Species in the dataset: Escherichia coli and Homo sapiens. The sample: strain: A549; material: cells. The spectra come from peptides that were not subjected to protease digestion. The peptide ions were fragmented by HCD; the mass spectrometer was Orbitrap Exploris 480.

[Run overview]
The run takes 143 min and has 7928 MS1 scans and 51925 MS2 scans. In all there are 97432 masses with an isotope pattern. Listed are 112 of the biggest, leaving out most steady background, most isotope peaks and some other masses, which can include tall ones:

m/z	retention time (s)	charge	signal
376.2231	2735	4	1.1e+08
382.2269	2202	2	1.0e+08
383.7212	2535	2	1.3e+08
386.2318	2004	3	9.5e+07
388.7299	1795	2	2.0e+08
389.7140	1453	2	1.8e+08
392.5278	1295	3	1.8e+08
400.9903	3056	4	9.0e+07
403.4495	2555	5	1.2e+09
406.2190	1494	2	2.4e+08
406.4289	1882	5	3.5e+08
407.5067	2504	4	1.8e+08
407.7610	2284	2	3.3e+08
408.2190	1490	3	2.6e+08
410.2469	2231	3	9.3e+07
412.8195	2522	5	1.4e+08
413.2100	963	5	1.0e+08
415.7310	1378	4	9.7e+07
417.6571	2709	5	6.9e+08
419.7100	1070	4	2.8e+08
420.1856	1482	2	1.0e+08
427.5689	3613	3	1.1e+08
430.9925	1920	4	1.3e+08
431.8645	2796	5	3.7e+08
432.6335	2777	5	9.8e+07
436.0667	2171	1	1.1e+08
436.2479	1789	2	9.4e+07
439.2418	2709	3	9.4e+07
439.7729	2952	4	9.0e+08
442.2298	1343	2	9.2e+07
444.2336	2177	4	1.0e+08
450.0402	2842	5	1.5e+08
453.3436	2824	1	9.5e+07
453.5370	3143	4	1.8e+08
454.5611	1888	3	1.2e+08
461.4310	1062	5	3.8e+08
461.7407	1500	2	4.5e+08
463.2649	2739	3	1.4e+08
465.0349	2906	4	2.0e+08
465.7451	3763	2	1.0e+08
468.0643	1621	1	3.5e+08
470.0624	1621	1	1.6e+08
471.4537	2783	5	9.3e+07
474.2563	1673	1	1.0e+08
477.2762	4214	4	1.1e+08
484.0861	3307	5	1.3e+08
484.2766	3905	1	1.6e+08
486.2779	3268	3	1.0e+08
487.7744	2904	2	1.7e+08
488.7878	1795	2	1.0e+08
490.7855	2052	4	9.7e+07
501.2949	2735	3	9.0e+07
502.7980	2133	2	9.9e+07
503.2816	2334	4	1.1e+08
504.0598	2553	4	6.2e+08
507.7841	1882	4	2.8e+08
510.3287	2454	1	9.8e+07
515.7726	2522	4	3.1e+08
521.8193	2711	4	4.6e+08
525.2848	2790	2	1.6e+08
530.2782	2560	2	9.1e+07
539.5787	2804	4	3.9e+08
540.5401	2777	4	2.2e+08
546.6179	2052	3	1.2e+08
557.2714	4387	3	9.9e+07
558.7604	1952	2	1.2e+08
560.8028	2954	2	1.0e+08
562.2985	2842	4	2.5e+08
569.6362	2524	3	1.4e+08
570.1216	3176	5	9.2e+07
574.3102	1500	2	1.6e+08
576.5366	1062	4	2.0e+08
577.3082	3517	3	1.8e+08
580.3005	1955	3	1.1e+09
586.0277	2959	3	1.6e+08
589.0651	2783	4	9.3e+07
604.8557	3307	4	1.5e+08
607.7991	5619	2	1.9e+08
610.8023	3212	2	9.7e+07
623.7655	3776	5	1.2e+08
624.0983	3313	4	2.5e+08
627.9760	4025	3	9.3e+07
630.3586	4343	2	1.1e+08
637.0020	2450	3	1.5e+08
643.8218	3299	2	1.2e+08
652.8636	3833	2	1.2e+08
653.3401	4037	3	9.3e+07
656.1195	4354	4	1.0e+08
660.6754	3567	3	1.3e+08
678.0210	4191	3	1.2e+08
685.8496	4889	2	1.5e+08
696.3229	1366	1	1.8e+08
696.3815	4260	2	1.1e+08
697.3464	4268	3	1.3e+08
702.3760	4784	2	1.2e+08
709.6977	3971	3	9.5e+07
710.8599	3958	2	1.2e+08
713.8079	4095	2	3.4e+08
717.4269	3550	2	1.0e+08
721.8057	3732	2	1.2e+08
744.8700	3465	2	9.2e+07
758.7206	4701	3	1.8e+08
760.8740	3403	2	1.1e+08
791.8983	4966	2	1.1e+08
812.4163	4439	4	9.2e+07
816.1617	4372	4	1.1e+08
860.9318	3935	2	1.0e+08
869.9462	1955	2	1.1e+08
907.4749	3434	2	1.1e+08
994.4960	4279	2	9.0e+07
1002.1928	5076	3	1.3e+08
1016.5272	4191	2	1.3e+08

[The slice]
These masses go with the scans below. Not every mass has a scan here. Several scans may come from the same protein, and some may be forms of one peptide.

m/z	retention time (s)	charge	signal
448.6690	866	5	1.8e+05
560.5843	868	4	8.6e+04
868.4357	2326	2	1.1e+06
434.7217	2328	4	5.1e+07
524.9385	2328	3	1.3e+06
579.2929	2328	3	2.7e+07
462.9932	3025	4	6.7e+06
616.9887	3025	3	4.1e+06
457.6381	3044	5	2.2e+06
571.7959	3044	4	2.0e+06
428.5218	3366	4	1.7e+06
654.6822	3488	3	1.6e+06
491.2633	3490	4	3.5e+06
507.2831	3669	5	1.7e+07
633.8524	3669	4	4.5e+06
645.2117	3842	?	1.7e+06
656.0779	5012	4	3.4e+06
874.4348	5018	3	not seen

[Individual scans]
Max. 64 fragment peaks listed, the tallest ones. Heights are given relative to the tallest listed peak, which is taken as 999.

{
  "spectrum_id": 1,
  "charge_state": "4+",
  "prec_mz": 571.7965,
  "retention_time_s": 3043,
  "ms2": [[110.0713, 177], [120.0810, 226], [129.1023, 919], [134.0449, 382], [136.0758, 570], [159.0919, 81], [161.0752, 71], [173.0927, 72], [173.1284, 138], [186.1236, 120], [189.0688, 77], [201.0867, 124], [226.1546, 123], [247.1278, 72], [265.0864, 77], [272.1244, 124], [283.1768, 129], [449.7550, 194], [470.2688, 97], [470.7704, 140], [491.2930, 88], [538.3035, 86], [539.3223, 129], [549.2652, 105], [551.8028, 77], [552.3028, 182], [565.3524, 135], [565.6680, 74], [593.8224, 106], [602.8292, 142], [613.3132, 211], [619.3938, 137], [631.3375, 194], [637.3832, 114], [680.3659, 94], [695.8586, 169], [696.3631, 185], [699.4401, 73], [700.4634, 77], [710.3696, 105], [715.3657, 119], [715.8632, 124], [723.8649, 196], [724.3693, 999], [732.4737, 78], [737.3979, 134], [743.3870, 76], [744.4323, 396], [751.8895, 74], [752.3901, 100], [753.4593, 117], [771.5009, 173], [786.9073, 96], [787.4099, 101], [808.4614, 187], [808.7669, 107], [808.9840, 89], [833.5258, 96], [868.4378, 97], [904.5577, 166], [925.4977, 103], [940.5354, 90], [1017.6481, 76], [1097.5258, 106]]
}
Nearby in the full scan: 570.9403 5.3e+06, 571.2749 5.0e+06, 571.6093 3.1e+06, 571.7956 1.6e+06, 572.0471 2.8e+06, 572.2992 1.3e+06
Assignment: YGKSLYSFIKGDTSGDYRKV
Match confidence: 0.90
Source protein: Annexin A4 (ANXA4, P09525)
What each peak is:
* 120.0810 = F immonium
* 136.0758 = Y immonium
* 283.1768 = y4²⁺
* 549.2652 = y10²⁺
* 565.3524 = y4
* 613.3132 = y11²⁺
* 680.3659 = y5
* 737.3979 = y6
* 743.3870 = y13²⁺
* 786.9073 = y14²⁺
* 787.4099 = y14²⁺ 13C
* 868.4378 = y15²⁺
* 1097.5258 = y10

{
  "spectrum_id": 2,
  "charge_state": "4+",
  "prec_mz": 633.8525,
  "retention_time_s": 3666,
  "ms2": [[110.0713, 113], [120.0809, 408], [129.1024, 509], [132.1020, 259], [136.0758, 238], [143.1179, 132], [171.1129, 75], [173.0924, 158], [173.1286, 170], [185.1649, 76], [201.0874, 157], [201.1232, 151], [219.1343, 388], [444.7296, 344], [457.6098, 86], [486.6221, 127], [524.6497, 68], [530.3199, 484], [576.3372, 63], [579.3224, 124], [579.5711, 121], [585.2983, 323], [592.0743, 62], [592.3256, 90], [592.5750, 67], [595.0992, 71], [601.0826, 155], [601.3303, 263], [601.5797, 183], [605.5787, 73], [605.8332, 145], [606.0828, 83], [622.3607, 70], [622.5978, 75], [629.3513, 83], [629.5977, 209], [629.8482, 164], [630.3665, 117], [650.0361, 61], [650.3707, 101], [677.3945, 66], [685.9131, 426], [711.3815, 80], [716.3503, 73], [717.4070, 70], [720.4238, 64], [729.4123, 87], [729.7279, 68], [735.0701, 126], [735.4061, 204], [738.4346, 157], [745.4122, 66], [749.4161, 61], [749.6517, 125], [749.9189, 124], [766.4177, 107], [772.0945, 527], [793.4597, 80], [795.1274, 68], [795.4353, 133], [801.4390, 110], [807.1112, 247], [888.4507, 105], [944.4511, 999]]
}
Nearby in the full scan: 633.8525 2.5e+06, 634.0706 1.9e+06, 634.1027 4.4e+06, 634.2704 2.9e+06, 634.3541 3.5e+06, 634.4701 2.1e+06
Assignment: RAEIDMLDIRAHFKRLYGKSL
Match confidence: 0.90
Source protein: Annexin A4 (ANXA4, P09525)
What each peak is:
* 110.0713 = H immonium
* 120.0809 = F immonium
* 132.1020 = y1
* 136.0758 = Y immonium
* 173.0924 = int. AE-CO
* 201.0874 = int. AE
* 201.1232 = y2-H2O
* 219.1343 = y2
* 530.3199 = y13³⁺
* 585.2983 = b5
* 629.3513 = precursor-H2O⁴⁺
* 629.5977 = precursor-NH3⁴⁺
* 629.8482 = precursor-NH3⁴⁺ 13C
* 650.0361 = y16³⁺
* 650.3707 = y16³⁺ 13C
* 738.4346 = y12²⁺
* 772.0945 = b19³⁺
* 944.4511 = b8

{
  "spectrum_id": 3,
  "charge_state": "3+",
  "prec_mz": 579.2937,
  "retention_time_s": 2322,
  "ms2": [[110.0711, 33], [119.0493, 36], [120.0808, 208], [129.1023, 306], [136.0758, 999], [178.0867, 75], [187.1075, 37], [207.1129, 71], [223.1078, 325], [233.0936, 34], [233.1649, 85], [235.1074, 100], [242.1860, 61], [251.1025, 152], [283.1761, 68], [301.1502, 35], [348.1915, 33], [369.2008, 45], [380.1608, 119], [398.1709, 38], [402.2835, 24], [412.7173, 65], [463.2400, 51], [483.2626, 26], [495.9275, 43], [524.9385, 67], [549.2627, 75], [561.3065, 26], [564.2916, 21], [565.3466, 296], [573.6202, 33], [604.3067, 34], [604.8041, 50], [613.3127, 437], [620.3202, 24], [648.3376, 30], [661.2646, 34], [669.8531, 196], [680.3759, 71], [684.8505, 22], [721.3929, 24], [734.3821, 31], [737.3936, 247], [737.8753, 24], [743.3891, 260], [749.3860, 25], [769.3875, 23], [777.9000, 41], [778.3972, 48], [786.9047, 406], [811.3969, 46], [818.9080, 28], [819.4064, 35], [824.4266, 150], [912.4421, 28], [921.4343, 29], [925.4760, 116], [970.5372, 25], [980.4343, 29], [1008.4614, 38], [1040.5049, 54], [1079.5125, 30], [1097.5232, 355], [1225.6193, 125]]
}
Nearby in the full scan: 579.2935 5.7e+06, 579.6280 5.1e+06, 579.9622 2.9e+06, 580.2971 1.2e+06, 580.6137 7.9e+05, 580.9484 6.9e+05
Against scan 1, this peptide measures about 548.30 Da lighter. Shared peaks include scan 1's y4²⁺, y5, y6, y10, y10²⁺, y11²⁺, y13²⁺ and y14²⁺.
Assignment: YSFIKGDTSGDYRKV
Match confidence: 0.99
Source protein: Annexin A4 (ANXA4, P09525)
What each peak is:
* 120.0808 = F immonium
* 136.0758 = Y immonium
* 207.1129 = int. SF-CO
* 223.1078 = a2
* 233.0936 = b2-H2O
* 235.1074 = int. SF
* 242.1860 = int. IK
* 251.1025 = b2
* 283.1761 = y4²⁺
* 301.1502 = int. KGD
* 348.1915 = int. SFI
* 369.2008 = y6²⁺
* 380.1608 = b3-H2O
* 398.1709 = b3
* 402.2835 = y3
* 412.7173 = y7²⁺
* 463.2400 = y8²⁺
* 495.9275 = y13³⁺
* 524.9385 = y14³⁺
* 549.2627 = y10²⁺
* 565.3466 = y4
* 573.6202 = precursor-NH3³⁺
* 604.3067 = y11-H2O²⁺
* 604.8041 = y11-NH3²⁺
* 613.3127 = y11²⁺
* 669.8531 = y12²⁺
* 680.3759 = y5
* 734.3821 = y13-H2O²⁺
* 737.3936 = y6
* 743.3891 = y13²⁺
* 777.9000 = y14-H2O²⁺
* 778.3972 = y14-NH3²⁺
* 786.9047 = y14²⁺
* 811.3969 = b7
* 824.4266 = y7
* 912.4421 = b8
* 925.4760 = y8
* 1040.5049 = y9
* 1079.5125 = y10-H2O
* 1097.5232 = y10
* 1225.6193 = y11

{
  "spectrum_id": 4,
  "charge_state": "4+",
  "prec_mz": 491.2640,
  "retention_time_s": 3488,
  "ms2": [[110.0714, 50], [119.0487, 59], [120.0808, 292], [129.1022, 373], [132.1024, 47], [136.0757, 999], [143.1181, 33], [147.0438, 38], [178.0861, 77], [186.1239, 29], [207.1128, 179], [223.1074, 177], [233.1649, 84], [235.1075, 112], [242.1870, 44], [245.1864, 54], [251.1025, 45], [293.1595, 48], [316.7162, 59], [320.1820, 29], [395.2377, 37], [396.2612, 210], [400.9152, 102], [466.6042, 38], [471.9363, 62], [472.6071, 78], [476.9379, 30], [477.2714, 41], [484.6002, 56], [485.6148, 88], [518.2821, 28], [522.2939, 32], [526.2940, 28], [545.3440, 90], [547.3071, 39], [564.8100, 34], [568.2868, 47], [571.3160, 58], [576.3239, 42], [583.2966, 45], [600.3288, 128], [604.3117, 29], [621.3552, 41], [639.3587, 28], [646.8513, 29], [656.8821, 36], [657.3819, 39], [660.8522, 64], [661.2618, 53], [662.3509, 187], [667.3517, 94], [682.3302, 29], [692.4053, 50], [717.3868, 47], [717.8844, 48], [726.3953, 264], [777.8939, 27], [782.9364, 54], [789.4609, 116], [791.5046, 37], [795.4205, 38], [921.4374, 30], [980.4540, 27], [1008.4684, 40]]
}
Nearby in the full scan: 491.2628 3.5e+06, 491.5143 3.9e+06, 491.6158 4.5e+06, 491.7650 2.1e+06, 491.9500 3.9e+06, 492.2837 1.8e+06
Compared with scan 3, the neutral mass is about 226.17 Da heavier. Recurring here: scan 3's b2. Shifted by that mass, divided by the ion's charge: scan 3's y4 to 791.5046 (y6 here), y4²⁺ to 396.2612 (y6²⁺ here), y8²⁺ to 576.3239 (y10²⁺ here), y10²⁺ to 662.3509 (y12²⁺ here), y11²⁺ to 726.3953 (y13²⁺ here).
Assignment: YSFIKGDTSGDYRKVLL
Match confidence: 0.99
Source protein: Annexin A4 (ANXA4, P09525)
What each peak is:
* 120.0808 = F immonium
* 132.1024 = y1
* 136.0757 = Y immonium
* 186.1239 = int. KG
* 207.1128 = int. SF-CO
* 223.1074 = a2
* 235.1075 = int. SF
* 242.1870 = int. IK
* 245.1864 = y2
* 251.1025 = b2
* 320.1820 = b5²⁺
* 396.2612 = y6²⁺
* 484.6002 = y13³⁺
* 522.2939 = y14³⁺
* 571.3160 = y15³⁺
* 576.3239 = y10²⁺
* 600.3288 = y16³⁺
* 639.3587 = b5
* 662.3509 = y12²⁺
* 717.3868 = y13-H2O²⁺
* 717.8844 = y13-NH3²⁺
* 726.3953 = y13²⁺
* 782.9364 = y14²⁺
* 791.5046 = y6

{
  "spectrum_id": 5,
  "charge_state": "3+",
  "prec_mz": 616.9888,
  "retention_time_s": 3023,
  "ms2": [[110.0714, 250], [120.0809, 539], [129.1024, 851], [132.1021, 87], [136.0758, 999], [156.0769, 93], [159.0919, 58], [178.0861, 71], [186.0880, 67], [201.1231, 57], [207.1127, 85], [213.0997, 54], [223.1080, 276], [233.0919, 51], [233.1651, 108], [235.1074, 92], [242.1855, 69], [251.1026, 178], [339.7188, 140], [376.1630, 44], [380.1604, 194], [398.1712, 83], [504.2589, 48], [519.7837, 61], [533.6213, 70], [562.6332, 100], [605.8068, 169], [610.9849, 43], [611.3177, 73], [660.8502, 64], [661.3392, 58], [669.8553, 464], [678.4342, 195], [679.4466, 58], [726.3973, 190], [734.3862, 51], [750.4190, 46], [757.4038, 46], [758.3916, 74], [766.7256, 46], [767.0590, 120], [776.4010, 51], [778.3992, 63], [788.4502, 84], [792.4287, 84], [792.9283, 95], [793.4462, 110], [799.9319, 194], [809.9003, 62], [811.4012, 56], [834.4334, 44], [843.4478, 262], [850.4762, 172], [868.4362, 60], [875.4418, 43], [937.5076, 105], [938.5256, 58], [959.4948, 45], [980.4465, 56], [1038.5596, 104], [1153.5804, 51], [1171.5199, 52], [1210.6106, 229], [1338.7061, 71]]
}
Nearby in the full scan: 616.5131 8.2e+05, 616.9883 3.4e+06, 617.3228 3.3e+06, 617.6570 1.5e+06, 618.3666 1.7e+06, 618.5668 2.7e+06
Against scan 4, the neutral mass is about 113.08 Da lighter. Recurring here: that scan's b2 and y1. Shifted by that mass, divided by the ion's charge: scan 4's y6 to 678.4342 (y5 here), y6²⁺ to 339.7188 (y5²⁺ here), y10²⁺ to 519.7837 (y9²⁺ here), y12²⁺ to 605.8068 (y11²⁺ here), y13²⁺ to 669.8553 (y12²⁺ here).
Assignment: YSFIKGDTSGDYRKVL
Match confidence: 0.99
Source protein: Annexin A4 (ANXA4, P09525)
What each peak is:
* 120.0809 = F immonium
* 132.1021 = y1
* 136.0758 = Y immonium
* 207.1127 = int. SF-CO
* 223.1080 = a2
* 233.0919 = b2-H2O
* 235.1074 = int. SF
* 242.1855 = int. IK
* 251.1026 = b2
* 339.7188 = y5²⁺
* 380.1604 = b3-H2O
* 398.1712 = b3
* 519.7837 = y9²⁺
* 533.6213 = y14³⁺
* 562.6332 = y15³⁺
* 605.8068 = y11²⁺
* 610.9849 = precursor-H2O³⁺
* 611.3177 = precursor-NH3³⁺
* 660.8502 = y12-H2O²⁺
* 661.3392 = y12-NH3²⁺
* 669.8553 = y12²⁺
* 678.4342 = y5
* 726.3973 = y13²⁺
* 799.9319 = y14²⁺
* 809.9003 = b14²⁺
* 811.4012 = b7
* 834.4334 = y15-H2O²⁺
* 843.4478 = y15²⁺
* 850.4762 = y7
* 937.5076 = y8
* 1038.5596 = y9
* 1153.5804 = y10
* 1171.5199 = b11
* 1210.6106 = y11
* 1338.7061 = y12

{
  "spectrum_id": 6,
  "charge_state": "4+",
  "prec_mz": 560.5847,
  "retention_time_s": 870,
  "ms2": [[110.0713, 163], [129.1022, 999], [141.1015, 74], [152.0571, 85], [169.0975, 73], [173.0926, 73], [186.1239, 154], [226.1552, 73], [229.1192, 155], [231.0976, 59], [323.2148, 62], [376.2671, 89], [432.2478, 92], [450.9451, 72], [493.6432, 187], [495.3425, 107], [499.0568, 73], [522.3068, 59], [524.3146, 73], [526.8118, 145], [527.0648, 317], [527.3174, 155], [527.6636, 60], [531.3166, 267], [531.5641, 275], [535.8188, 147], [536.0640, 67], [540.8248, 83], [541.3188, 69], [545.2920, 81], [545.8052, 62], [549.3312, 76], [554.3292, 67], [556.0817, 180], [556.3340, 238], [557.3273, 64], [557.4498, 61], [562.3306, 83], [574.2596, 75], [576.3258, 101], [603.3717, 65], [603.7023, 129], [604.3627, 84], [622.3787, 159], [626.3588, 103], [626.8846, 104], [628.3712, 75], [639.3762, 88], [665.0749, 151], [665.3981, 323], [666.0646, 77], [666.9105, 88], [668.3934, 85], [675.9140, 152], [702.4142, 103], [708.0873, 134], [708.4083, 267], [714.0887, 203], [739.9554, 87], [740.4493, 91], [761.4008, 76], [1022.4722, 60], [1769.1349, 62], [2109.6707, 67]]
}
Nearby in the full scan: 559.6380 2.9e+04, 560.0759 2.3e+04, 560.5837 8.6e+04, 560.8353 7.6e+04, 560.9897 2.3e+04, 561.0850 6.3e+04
Assignment: RLPKKKENEKVKTEVGKEV
Match confidence: 0.99
Source protein: DCC-interacting protein 13-beta (APPL2, Q8NEU8)
What each peak is:
* 229.1192 = y2-H2O
* 376.2671 = b6²⁺
* 432.2478 = y4
* 450.9451 = b11³⁺
* 493.6432 = b12³⁺
* 495.3425 = b4
* 527.3174 = b13³⁺
* 531.3166 = y5
* 556.0817 = precursor-H2O⁴⁺
* 556.3340 = precursor-NH3⁴⁺
* 562.3306 = b9²⁺
* 603.3717 = b15³⁺
* 603.7023 = b15³⁺ 13C
* 622.3787 = b16³⁺
* 665.0749 = b17³⁺
* 666.9105 = b11-H2O²⁺
* 675.9140 = b11²⁺
* 708.0873 = b18³⁺
* 739.9554 = b12²⁺
* 761.4008 = y7

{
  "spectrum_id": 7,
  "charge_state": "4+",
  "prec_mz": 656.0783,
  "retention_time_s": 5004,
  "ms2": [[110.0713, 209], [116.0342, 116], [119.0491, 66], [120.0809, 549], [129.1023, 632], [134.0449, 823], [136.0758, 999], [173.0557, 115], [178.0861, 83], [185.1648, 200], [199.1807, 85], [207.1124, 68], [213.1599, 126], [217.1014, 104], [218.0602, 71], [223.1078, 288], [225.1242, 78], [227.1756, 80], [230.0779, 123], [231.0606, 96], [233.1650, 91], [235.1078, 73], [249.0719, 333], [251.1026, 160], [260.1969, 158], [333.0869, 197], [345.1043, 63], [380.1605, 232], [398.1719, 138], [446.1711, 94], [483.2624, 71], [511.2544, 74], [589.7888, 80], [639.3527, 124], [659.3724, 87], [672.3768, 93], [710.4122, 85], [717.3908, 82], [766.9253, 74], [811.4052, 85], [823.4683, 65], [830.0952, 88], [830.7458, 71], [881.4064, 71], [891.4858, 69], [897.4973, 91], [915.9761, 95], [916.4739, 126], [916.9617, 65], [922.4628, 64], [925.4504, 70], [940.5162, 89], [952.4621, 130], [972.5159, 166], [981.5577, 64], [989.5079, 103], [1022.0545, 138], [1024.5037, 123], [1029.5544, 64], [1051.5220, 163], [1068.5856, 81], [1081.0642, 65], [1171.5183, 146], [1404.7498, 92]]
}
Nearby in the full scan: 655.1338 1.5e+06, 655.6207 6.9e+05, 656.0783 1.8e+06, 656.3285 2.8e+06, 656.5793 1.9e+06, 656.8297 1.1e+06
Compared with scan 5, this peptide measures about 772.34 Da heavier. Recurring here: that scan's b2, b3, b7 and b11.
Assignment: YSFIKGDTSGDYRKVLLVLCGGDD
Match confidence: 0.90
Source protein: Annexin A4 (ANXA4, P09525)
What each peak is:
* 116.0342 = y1-H2O
* 120.0809 = F immonium
* 134.0449 = y1
* 136.0758 = Y immonium
* 173.0557 = int. GD
* 185.1648 = int. VL-CO
* 199.1807 = int. LL-CO
* 207.1124 = int. SF-CO
* 213.1599 = int. VL
* 217.1014 = int. LC
* 218.0602 = int. CGG
* 223.1078 = a2
* 227.1756 = int. LL
* 230.0779 = int. GGD
* 231.0606 = y2-H2O
* 235.1078 = int. SF
* 249.0719 = y2
* 251.1026 = b2
* 333.0869 = int. CGGD
* 345.1043 = y4-H2O
* 380.1605 = b3-H2O
* 398.1719 = b3
* 483.2624 = a4
* 511.2544 = b4
* 639.3527 = b5
* 811.4052 = b7
* 830.0952 = b23³⁺
* 915.9761 = b16²⁺
* 916.4739 = b16²⁺ 13C
* 972.5159 = b17²⁺
* 1022.0545 = b18²⁺
* 1171.5183 = b11

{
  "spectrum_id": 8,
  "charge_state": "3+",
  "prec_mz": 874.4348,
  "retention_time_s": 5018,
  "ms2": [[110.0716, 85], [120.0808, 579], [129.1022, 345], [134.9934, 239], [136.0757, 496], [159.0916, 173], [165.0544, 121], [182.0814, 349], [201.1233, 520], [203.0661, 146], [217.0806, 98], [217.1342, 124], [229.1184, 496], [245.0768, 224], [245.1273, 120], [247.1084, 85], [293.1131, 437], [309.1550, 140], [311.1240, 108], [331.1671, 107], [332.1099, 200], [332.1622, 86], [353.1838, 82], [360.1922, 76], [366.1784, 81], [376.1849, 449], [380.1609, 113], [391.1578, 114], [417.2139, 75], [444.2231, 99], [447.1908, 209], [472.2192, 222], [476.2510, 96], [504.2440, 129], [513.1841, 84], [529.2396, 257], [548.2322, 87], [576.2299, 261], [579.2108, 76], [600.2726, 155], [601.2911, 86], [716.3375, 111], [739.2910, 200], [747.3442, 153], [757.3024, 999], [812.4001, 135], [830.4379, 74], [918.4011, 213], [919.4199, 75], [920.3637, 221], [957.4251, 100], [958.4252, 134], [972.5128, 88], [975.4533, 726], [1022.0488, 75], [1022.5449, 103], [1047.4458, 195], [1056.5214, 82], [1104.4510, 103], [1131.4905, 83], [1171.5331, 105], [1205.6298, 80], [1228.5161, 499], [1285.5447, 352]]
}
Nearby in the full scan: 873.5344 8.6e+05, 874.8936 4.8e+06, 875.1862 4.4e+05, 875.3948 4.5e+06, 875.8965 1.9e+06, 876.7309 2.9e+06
Same neutral mass as scan 7, at another charge and at about the same time. Recurring here: scan 7's b11, b17²⁺ and b18²⁺.
Assignment: YSFIKGDTSGDYRKVLLVLCGGDD
Match confidence: 0.60
Source protein: Annexin A4 (ANXA4, P09525), if the peptide is right
What each peak is:
* 120.0808 = F immonium
* 136.0757 = Y immonium
* 380.1609 = b3-H2O
* 579.2108 = y6
* 972.5128 = b17²⁺
* 1022.0488 = b18²⁺
* 1022.5449 = b18²⁺ 13C
* 1171.5331 = b11

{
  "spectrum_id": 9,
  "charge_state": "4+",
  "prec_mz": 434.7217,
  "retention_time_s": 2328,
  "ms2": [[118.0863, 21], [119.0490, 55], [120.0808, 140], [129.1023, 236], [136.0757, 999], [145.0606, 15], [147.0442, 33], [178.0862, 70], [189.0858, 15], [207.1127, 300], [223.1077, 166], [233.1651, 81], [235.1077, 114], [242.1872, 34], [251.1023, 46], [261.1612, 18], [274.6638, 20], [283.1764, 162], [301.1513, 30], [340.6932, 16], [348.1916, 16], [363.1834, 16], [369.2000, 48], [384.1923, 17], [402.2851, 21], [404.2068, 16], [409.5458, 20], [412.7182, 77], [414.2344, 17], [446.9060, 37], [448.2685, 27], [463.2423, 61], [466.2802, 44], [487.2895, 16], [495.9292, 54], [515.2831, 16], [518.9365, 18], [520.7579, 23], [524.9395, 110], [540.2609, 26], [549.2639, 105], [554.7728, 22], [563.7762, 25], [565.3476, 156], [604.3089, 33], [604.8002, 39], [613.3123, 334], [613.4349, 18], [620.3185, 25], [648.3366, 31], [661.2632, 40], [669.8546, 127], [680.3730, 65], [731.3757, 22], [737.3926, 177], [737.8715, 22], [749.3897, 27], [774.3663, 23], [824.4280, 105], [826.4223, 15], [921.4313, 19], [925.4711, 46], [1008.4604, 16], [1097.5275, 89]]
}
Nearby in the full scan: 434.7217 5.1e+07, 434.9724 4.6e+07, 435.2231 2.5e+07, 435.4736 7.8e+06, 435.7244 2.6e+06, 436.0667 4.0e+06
Same neutral mass as scan 3, at another charge and at about the same time. Shared peaks include scan 3's y8, y8²⁺, y10, y10²⁺, y11²⁺, y12²⁺, y13³⁺ and y14³⁺.
Assignment: YSFIKGDTSGDYRKV
Match confidence: 0.99
Source protein: Annexin A4 (ANXA4, P09525)
What each peak is:
* 118.0863 = y1
* 120.0808 = F immonium
* 136.0757 = Y immonium
* 145.0606 = int. SG
* 189.0858 = int. TS
* 207.1127 = int. SF-CO
* 223.1077 = a2
* 233.1651 = int. FI-CO
* 235.1077 = int. SF
* 242.1872 = int. IK
* 251.1023 = b2
* 261.1612 = int. FI
* 274.6638 = y4-NH3²⁺
* 283.1764 = y4²⁺
* 301.1513 = int. KGD
* 340.6932 = y5²⁺
* 348.1916 = int. SFI
* 369.2000 = y6²⁺
* 402.2851 = y3
* 404.2068 = y7-NH3²⁺
* 412.7182 = y7²⁺
* 414.2344 = int. IKGD
* 446.9060 = y12³⁺
* 448.2685 = int. YRK
* 463.2423 = y8²⁺
* 495.9292 = y13³⁺
* 520.7579 = y9²⁺
* 524.9395 = y14³⁺
* 540.2609 = b14³⁺
* 549.2639 = y10²⁺
* 565.3476 = y4
* 604.3089 = y11-H2O²⁺
* 604.8002 = y11-NH3²⁺
* 613.3123 = y11²⁺
* 669.8546 = y12²⁺
* 680.3730 = y5
* 737.3926 = y6
* 824.4280 = y7
* 925.4711 = y8
* 1097.5275 = y10

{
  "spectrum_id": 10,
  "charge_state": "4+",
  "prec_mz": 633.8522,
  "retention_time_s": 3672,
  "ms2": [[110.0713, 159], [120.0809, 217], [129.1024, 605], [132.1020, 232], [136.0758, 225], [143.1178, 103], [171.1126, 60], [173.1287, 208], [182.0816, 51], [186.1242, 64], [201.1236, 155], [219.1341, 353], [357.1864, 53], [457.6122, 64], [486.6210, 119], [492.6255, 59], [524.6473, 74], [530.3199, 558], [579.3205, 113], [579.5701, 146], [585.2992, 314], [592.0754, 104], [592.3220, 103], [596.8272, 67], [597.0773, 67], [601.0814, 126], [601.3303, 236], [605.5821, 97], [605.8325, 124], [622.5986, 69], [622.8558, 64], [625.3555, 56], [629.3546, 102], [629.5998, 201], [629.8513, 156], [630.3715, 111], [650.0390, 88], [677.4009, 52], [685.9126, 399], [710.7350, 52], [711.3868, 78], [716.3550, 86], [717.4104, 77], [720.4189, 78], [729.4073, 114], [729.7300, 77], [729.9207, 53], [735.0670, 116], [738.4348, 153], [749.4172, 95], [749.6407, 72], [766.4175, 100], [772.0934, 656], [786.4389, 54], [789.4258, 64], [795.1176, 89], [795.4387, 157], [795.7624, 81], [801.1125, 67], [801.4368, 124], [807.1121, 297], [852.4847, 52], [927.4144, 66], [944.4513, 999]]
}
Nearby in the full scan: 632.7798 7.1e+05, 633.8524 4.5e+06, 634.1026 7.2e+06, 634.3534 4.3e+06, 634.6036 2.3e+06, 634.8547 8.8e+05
Same precursor as scan 2 and at about the same time. The peaks in common include that scan's b5, b8, b19³⁺, y1, y2, y12²⁺, y13³⁺ and y16³⁺.
Assignment: RAEIDMLDIRAHFKRLYGKSL
Match confidence: 0.90
Source protein: Annexin A4 (ANXA4, P09525)
What each peak is:
* 110.0713 = H immonium
* 120.0809 = F immonium
* 132.1020 = y1
* 136.0758 = Y immonium
* 186.1242 = int. GK
* 201.1236 = y2-H2O
* 219.1341 = y2
* 357.1864 = b3
* 492.6255 = y12³⁺
* 530.3199 = y13³⁺
* 585.2992 = b5
* 629.3546 = precursor-H2O⁴⁺
* 629.5998 = precursor-NH3⁴⁺
* 629.8513 = precursor-NH3⁴⁺ 13C
* 650.0390 = y16³⁺
* 729.9207 = y12-NH3²⁺
* 738.4348 = y12²⁺
* 772.0934 = b19³⁺
* 852.4847 = y14²⁺
* 944.4513 = b8

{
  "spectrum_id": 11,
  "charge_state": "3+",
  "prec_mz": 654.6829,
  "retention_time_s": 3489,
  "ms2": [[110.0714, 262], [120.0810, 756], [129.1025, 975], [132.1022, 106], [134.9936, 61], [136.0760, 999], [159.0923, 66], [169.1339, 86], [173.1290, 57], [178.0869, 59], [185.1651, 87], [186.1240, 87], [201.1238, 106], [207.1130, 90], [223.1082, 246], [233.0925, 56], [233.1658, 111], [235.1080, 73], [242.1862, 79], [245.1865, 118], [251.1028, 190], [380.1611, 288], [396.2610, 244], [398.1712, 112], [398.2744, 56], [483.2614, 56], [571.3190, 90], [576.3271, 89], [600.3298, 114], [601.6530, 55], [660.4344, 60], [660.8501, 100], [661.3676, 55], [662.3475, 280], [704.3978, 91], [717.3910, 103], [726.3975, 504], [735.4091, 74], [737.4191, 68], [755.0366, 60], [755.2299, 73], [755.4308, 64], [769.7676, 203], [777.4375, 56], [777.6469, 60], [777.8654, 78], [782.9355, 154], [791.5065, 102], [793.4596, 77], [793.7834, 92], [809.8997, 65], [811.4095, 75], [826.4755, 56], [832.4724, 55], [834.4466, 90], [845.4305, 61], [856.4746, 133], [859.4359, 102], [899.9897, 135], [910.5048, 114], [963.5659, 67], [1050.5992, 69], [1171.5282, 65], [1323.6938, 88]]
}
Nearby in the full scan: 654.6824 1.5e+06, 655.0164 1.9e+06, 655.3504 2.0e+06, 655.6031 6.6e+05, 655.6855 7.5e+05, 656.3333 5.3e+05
The same neutral mass as scan 4, in a different charge state and at about the same time. Shared peaks include that scan's y6, y6²⁺, y10²⁺, y12²⁺, y13²⁺, y14²⁺, y15³⁺ and y16³⁺.
Assignment: YSFIKGDTSGDYRKVLL
Match confidence: 0.99
Source protein: Annexin A4 (ANXA4, P09525)
What each peak is:
* 120.0810 = F immonium
* 132.1022 = y1
* 136.0760 = Y immonium
* 186.1240 = int. KG
* 207.1130 = int. SF-CO
* 223.1082 = a2
* 233.0925 = b2-H2O
* 235.1080 = int. SF
* 242.1862 = int. IK
* 245.1865 = y2
* 251.1028 = b2
* 380.1611 = b3-H2O
* 396.2610 = y6²⁺
* 398.1712 = b3
* 571.3190 = y15³⁺
* 576.3271 = y10²⁺
* 600.3298 = y16³⁺
* 662.3475 = y12²⁺
* 717.3910 = y13-H2O²⁺
* 726.3975 = y13²⁺
* 782.9355 = y14²⁺
* 791.5065 = y6
* 809.8997 = b14²⁺
* 811.4095 = b7
* 856.4746 = y15²⁺
* 859.4359 = b15²⁺
* 899.9897 = y16²⁺
* 963.5659 = y8
* 1050.5992 = y9
* 1171.5282 = b11
* 1323.6938 = y12

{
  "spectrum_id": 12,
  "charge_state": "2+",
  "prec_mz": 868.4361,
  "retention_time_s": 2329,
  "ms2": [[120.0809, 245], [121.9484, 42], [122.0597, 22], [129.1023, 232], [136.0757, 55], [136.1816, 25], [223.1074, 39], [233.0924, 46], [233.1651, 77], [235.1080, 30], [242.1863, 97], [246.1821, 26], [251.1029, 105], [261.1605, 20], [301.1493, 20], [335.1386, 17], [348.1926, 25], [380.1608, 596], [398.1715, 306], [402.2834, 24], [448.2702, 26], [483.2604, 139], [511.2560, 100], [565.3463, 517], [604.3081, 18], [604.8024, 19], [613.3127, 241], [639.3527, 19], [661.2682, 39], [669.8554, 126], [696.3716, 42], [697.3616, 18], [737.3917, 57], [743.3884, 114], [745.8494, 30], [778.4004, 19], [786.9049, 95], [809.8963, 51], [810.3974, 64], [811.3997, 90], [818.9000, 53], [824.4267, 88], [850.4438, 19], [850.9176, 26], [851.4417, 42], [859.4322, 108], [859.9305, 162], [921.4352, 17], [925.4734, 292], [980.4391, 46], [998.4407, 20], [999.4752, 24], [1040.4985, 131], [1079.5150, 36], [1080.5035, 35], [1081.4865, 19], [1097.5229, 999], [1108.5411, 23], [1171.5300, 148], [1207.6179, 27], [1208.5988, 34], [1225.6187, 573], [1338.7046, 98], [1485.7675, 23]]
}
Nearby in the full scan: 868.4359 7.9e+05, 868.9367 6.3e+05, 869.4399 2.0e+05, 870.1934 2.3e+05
The same neutral mass as scan 9, in a different charge state and at about the same time. Recurring here: that scan's y3, y4, y6, y7, y8, y10, y11²⁺ and y12²⁺.
Assignment: YSFIKGDTSGDYRKV
Match confidence: 0.99
Source protein: Annexin A4 (ANXA4, P09525)
What each peak is:
* 120.0809 = F immonium
* 136.0757 = Y immonium
* 223.1074 = a2
* 233.0924 = b2-H2O
* 233.1651 = int. FI-CO
* 235.1080 = int. SF
* 242.1863 = int. IK
* 246.1821 = y2
* 251.1029 = b2
* 261.1605 = int. FI
* 301.1493 = int. KGD
* 348.1926 = int. SFI
* 380.1608 = b3-H2O
* 398.1715 = b3
* 402.2834 = y3
* 448.2702 = int. YRK
* 483.2604 = a4
* 511.2560 = b4
* 565.3463 = y4
* 604.3081 = y11-H2O²⁺
* 604.8024 = y11-NH3²⁺
* 613.3127 = y11²⁺
* 639.3527 = b5
* 669.8554 = y12²⁺
* 696.3716 = b6
* 737.3917 = y6
* 743.3884 = y13²⁺
* 745.8494 = b13²⁺
* 786.9049 = y14²⁺
* 809.8963 = b14²⁺
* 810.3974 = b14²⁺ 13C
* 811.3997 = b7
* 824.4267 = y7
* 859.4322 = precursor-H2O²⁺
* 859.9305 = precursor-NH3²⁺
* 925.4734 = y8
* 999.4752 = b9
* 1040.4985 = y9
* 1079.5150 = y10-H2O
* 1080.5035 = y10-NH3
* 1097.5229 = y10
* 1171.5300 = b11
* 1207.6179 = y11-H2O
* 1208.5988 = y11-NH3
* 1225.6187 = y11
* 1338.7046 = y12
* 1485.7675 = y13

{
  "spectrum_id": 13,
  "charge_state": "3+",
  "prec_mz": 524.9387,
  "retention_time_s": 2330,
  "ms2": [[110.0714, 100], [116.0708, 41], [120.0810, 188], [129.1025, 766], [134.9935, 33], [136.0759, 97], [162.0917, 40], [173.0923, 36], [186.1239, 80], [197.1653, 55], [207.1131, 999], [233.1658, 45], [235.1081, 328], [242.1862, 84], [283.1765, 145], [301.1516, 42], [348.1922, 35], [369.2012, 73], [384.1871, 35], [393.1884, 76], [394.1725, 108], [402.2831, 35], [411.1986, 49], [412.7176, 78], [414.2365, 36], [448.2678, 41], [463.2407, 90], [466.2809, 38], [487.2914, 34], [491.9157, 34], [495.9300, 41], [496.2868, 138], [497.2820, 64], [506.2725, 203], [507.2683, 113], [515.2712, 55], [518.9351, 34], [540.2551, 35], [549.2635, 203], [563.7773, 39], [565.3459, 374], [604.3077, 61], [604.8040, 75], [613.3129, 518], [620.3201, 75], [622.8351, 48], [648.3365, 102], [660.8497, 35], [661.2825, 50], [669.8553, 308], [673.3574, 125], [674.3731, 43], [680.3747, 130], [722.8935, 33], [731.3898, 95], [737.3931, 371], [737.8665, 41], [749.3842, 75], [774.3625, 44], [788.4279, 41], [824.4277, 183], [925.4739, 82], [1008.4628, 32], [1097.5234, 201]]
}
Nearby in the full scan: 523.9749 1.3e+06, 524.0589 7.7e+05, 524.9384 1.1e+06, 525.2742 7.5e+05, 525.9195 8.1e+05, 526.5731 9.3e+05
Against scan 12, this peptide measures about 163.06 Da lighter. The peaks in common include scan 12's y3, y4, y6, y7, y8, y10, y11²⁺ and y12²⁺. Shifted by that mass: scan 12's b3 to 235.1081 (b2 here), b4 to 348.1922 (b3 here), b7 to 648.3365 (b6 here), b11 to 1008.4628 (b10 here).
Assignment: SFIKGDTSGDYRKV
Match confidence: 0.99
Source protein: Annexin A4 (ANXA4, P09525)
What each peak is:
* 120.0810 = F immonium
* 136.0759 = Y immonium
* 186.1239 = int. KG
* 207.1131 = a2
* 235.1081 = b2
* 242.1862 = int. IK
* 283.1765 = y4²⁺
* 301.1516 = int. KGD
* 348.1922 = b3
* 369.2012 = y6²⁺
* 402.2831 = y3
* 412.7176 = y7²⁺
* 414.2365 = int. IKGD
* 448.2678 = int. YRK
* 463.2407 = y8²⁺
* 495.9300 = y13³⁺
* 518.9351 = precursor-H2O³⁺
* 540.2551 = y10-H2O²⁺
* 549.2635 = y10²⁺
* 565.3459 = y4
* 604.3077 = y11-H2O²⁺
* 604.8040 = y11-NH3²⁺
* 613.3129 = y11²⁺
* 648.3365 = b6
* 660.8497 = y12-H2O²⁺
* 669.8553 = y12²⁺
* 680.3747 = y5
* 737.3931 = y6
* 749.3842 = b7
* 824.4277 = y7
* 925.4739 = y8
* 1008.4628 = b10
* 1097.5234 = y10

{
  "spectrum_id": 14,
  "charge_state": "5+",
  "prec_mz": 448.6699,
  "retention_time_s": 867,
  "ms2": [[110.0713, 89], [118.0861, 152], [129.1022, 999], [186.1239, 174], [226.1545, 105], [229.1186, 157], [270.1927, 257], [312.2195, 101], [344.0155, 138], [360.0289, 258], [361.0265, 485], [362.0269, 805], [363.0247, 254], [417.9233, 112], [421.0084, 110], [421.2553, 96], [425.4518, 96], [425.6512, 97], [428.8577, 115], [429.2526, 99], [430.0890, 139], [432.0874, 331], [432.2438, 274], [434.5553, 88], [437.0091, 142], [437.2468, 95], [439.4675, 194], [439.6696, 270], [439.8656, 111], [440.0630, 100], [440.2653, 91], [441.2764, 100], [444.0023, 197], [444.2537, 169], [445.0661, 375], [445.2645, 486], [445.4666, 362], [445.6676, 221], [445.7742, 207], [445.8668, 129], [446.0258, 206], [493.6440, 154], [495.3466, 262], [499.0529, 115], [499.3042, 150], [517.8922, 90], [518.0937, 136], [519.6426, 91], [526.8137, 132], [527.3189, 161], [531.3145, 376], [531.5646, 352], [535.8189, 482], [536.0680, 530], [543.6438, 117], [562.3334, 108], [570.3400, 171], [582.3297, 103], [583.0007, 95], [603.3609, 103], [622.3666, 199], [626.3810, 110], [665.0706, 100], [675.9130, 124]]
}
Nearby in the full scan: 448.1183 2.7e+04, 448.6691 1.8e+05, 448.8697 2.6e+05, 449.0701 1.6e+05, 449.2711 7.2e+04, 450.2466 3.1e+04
The same neutral mass as scan 6, in a different charge state and at about the same time. The peaks in common include scan 6's b11²⁺, b12³⁺, b13³⁺, b15³⁺, b16³⁺, b17³⁺, y4 and y5.
Assignment: RLPKKKENEKVKTEVGKEV
Match confidence: 0.99
Source protein: DCC-interacting protein 13-beta (APPL2, Q8NEU8)
What each peak is:
* 118.0861 = y1
* 229.1186 = y2-H2O
* 270.1927 = b2
* 312.2195 = b5²⁺
* 417.9233 = b10³⁺
* 432.2438 = y4
* 445.0661 = precursor-H2O⁵⁺
* 445.2645 = precursor-NH3⁵⁺
* 445.4666 = precursor-NH3⁵⁺ 13C
* 445.6676 = precursor-NH3⁵⁺ 13C2
* 445.8668 = precursor-NH3⁵⁺ 13C3
* 493.6440 = b12³⁺
* 495.3466 = b4
* 527.3189 = b13³⁺
* 531.3145 = y5
* 562.3334 = b9²⁺
* 570.3400 = b14³⁺
* 582.3297 = y15³⁺
* 603.3609 = b15³⁺
* 622.3666 = b16³⁺
* 626.3810 = b10²⁺
* 665.0706 = b17³⁺
* 675.9130 = b11²⁺

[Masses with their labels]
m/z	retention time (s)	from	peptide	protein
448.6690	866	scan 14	RLPKKKENEKVKTEVGKEV	APPL2
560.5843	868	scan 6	RLPKKKENEKVKTEVGKEV	APPL2
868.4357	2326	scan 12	YSFIKGDTSGDYRKV	ANXA4
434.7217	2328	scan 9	YSFIKGDTSGDYRKV	ANXA4
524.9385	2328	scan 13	SFIKGDTSGDYRKV	ANXA4
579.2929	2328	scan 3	YSFIKGDTSGDYRKV	ANXA4
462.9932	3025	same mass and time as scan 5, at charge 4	YSFIKGDTSGDYRKVL	ANXA4
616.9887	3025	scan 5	YSFIKGDTSGDYRKVL	ANXA4
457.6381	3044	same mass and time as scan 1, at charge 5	YGKSLYSFIKGDTSGDYRKV	ANXA4
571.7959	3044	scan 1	YGKSLYSFIKGDTSGDYRKV	ANXA4
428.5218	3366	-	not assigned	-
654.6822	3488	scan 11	YSFIKGDTSGDYRKVLL	ANXA4
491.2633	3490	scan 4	YSFIKGDTSGDYRKVLL	ANXA4
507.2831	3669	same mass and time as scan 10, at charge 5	RAEIDMLDIRAHFKRLYGKSL	ANXA4
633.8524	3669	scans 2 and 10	RAEIDMLDIRAHFKRLYGKSL	ANXA4
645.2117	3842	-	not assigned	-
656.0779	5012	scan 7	YSFIKGDTSGDYRKVLLVLCGGDD	ANXA4
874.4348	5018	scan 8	YSFIKGDTSGDYRKVLLVLCGGDD (uncertain)	ANXA4, if the peptide is right

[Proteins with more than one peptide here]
- Scans 1, 2, 3, 4, 5, 7, 9, 10, 11, 12 and 13: 7 peptides of Annexin A4 (ANXA4, P09525). These scans cover residues 275-319 of its 319 residues. Scan 8 may belong here too.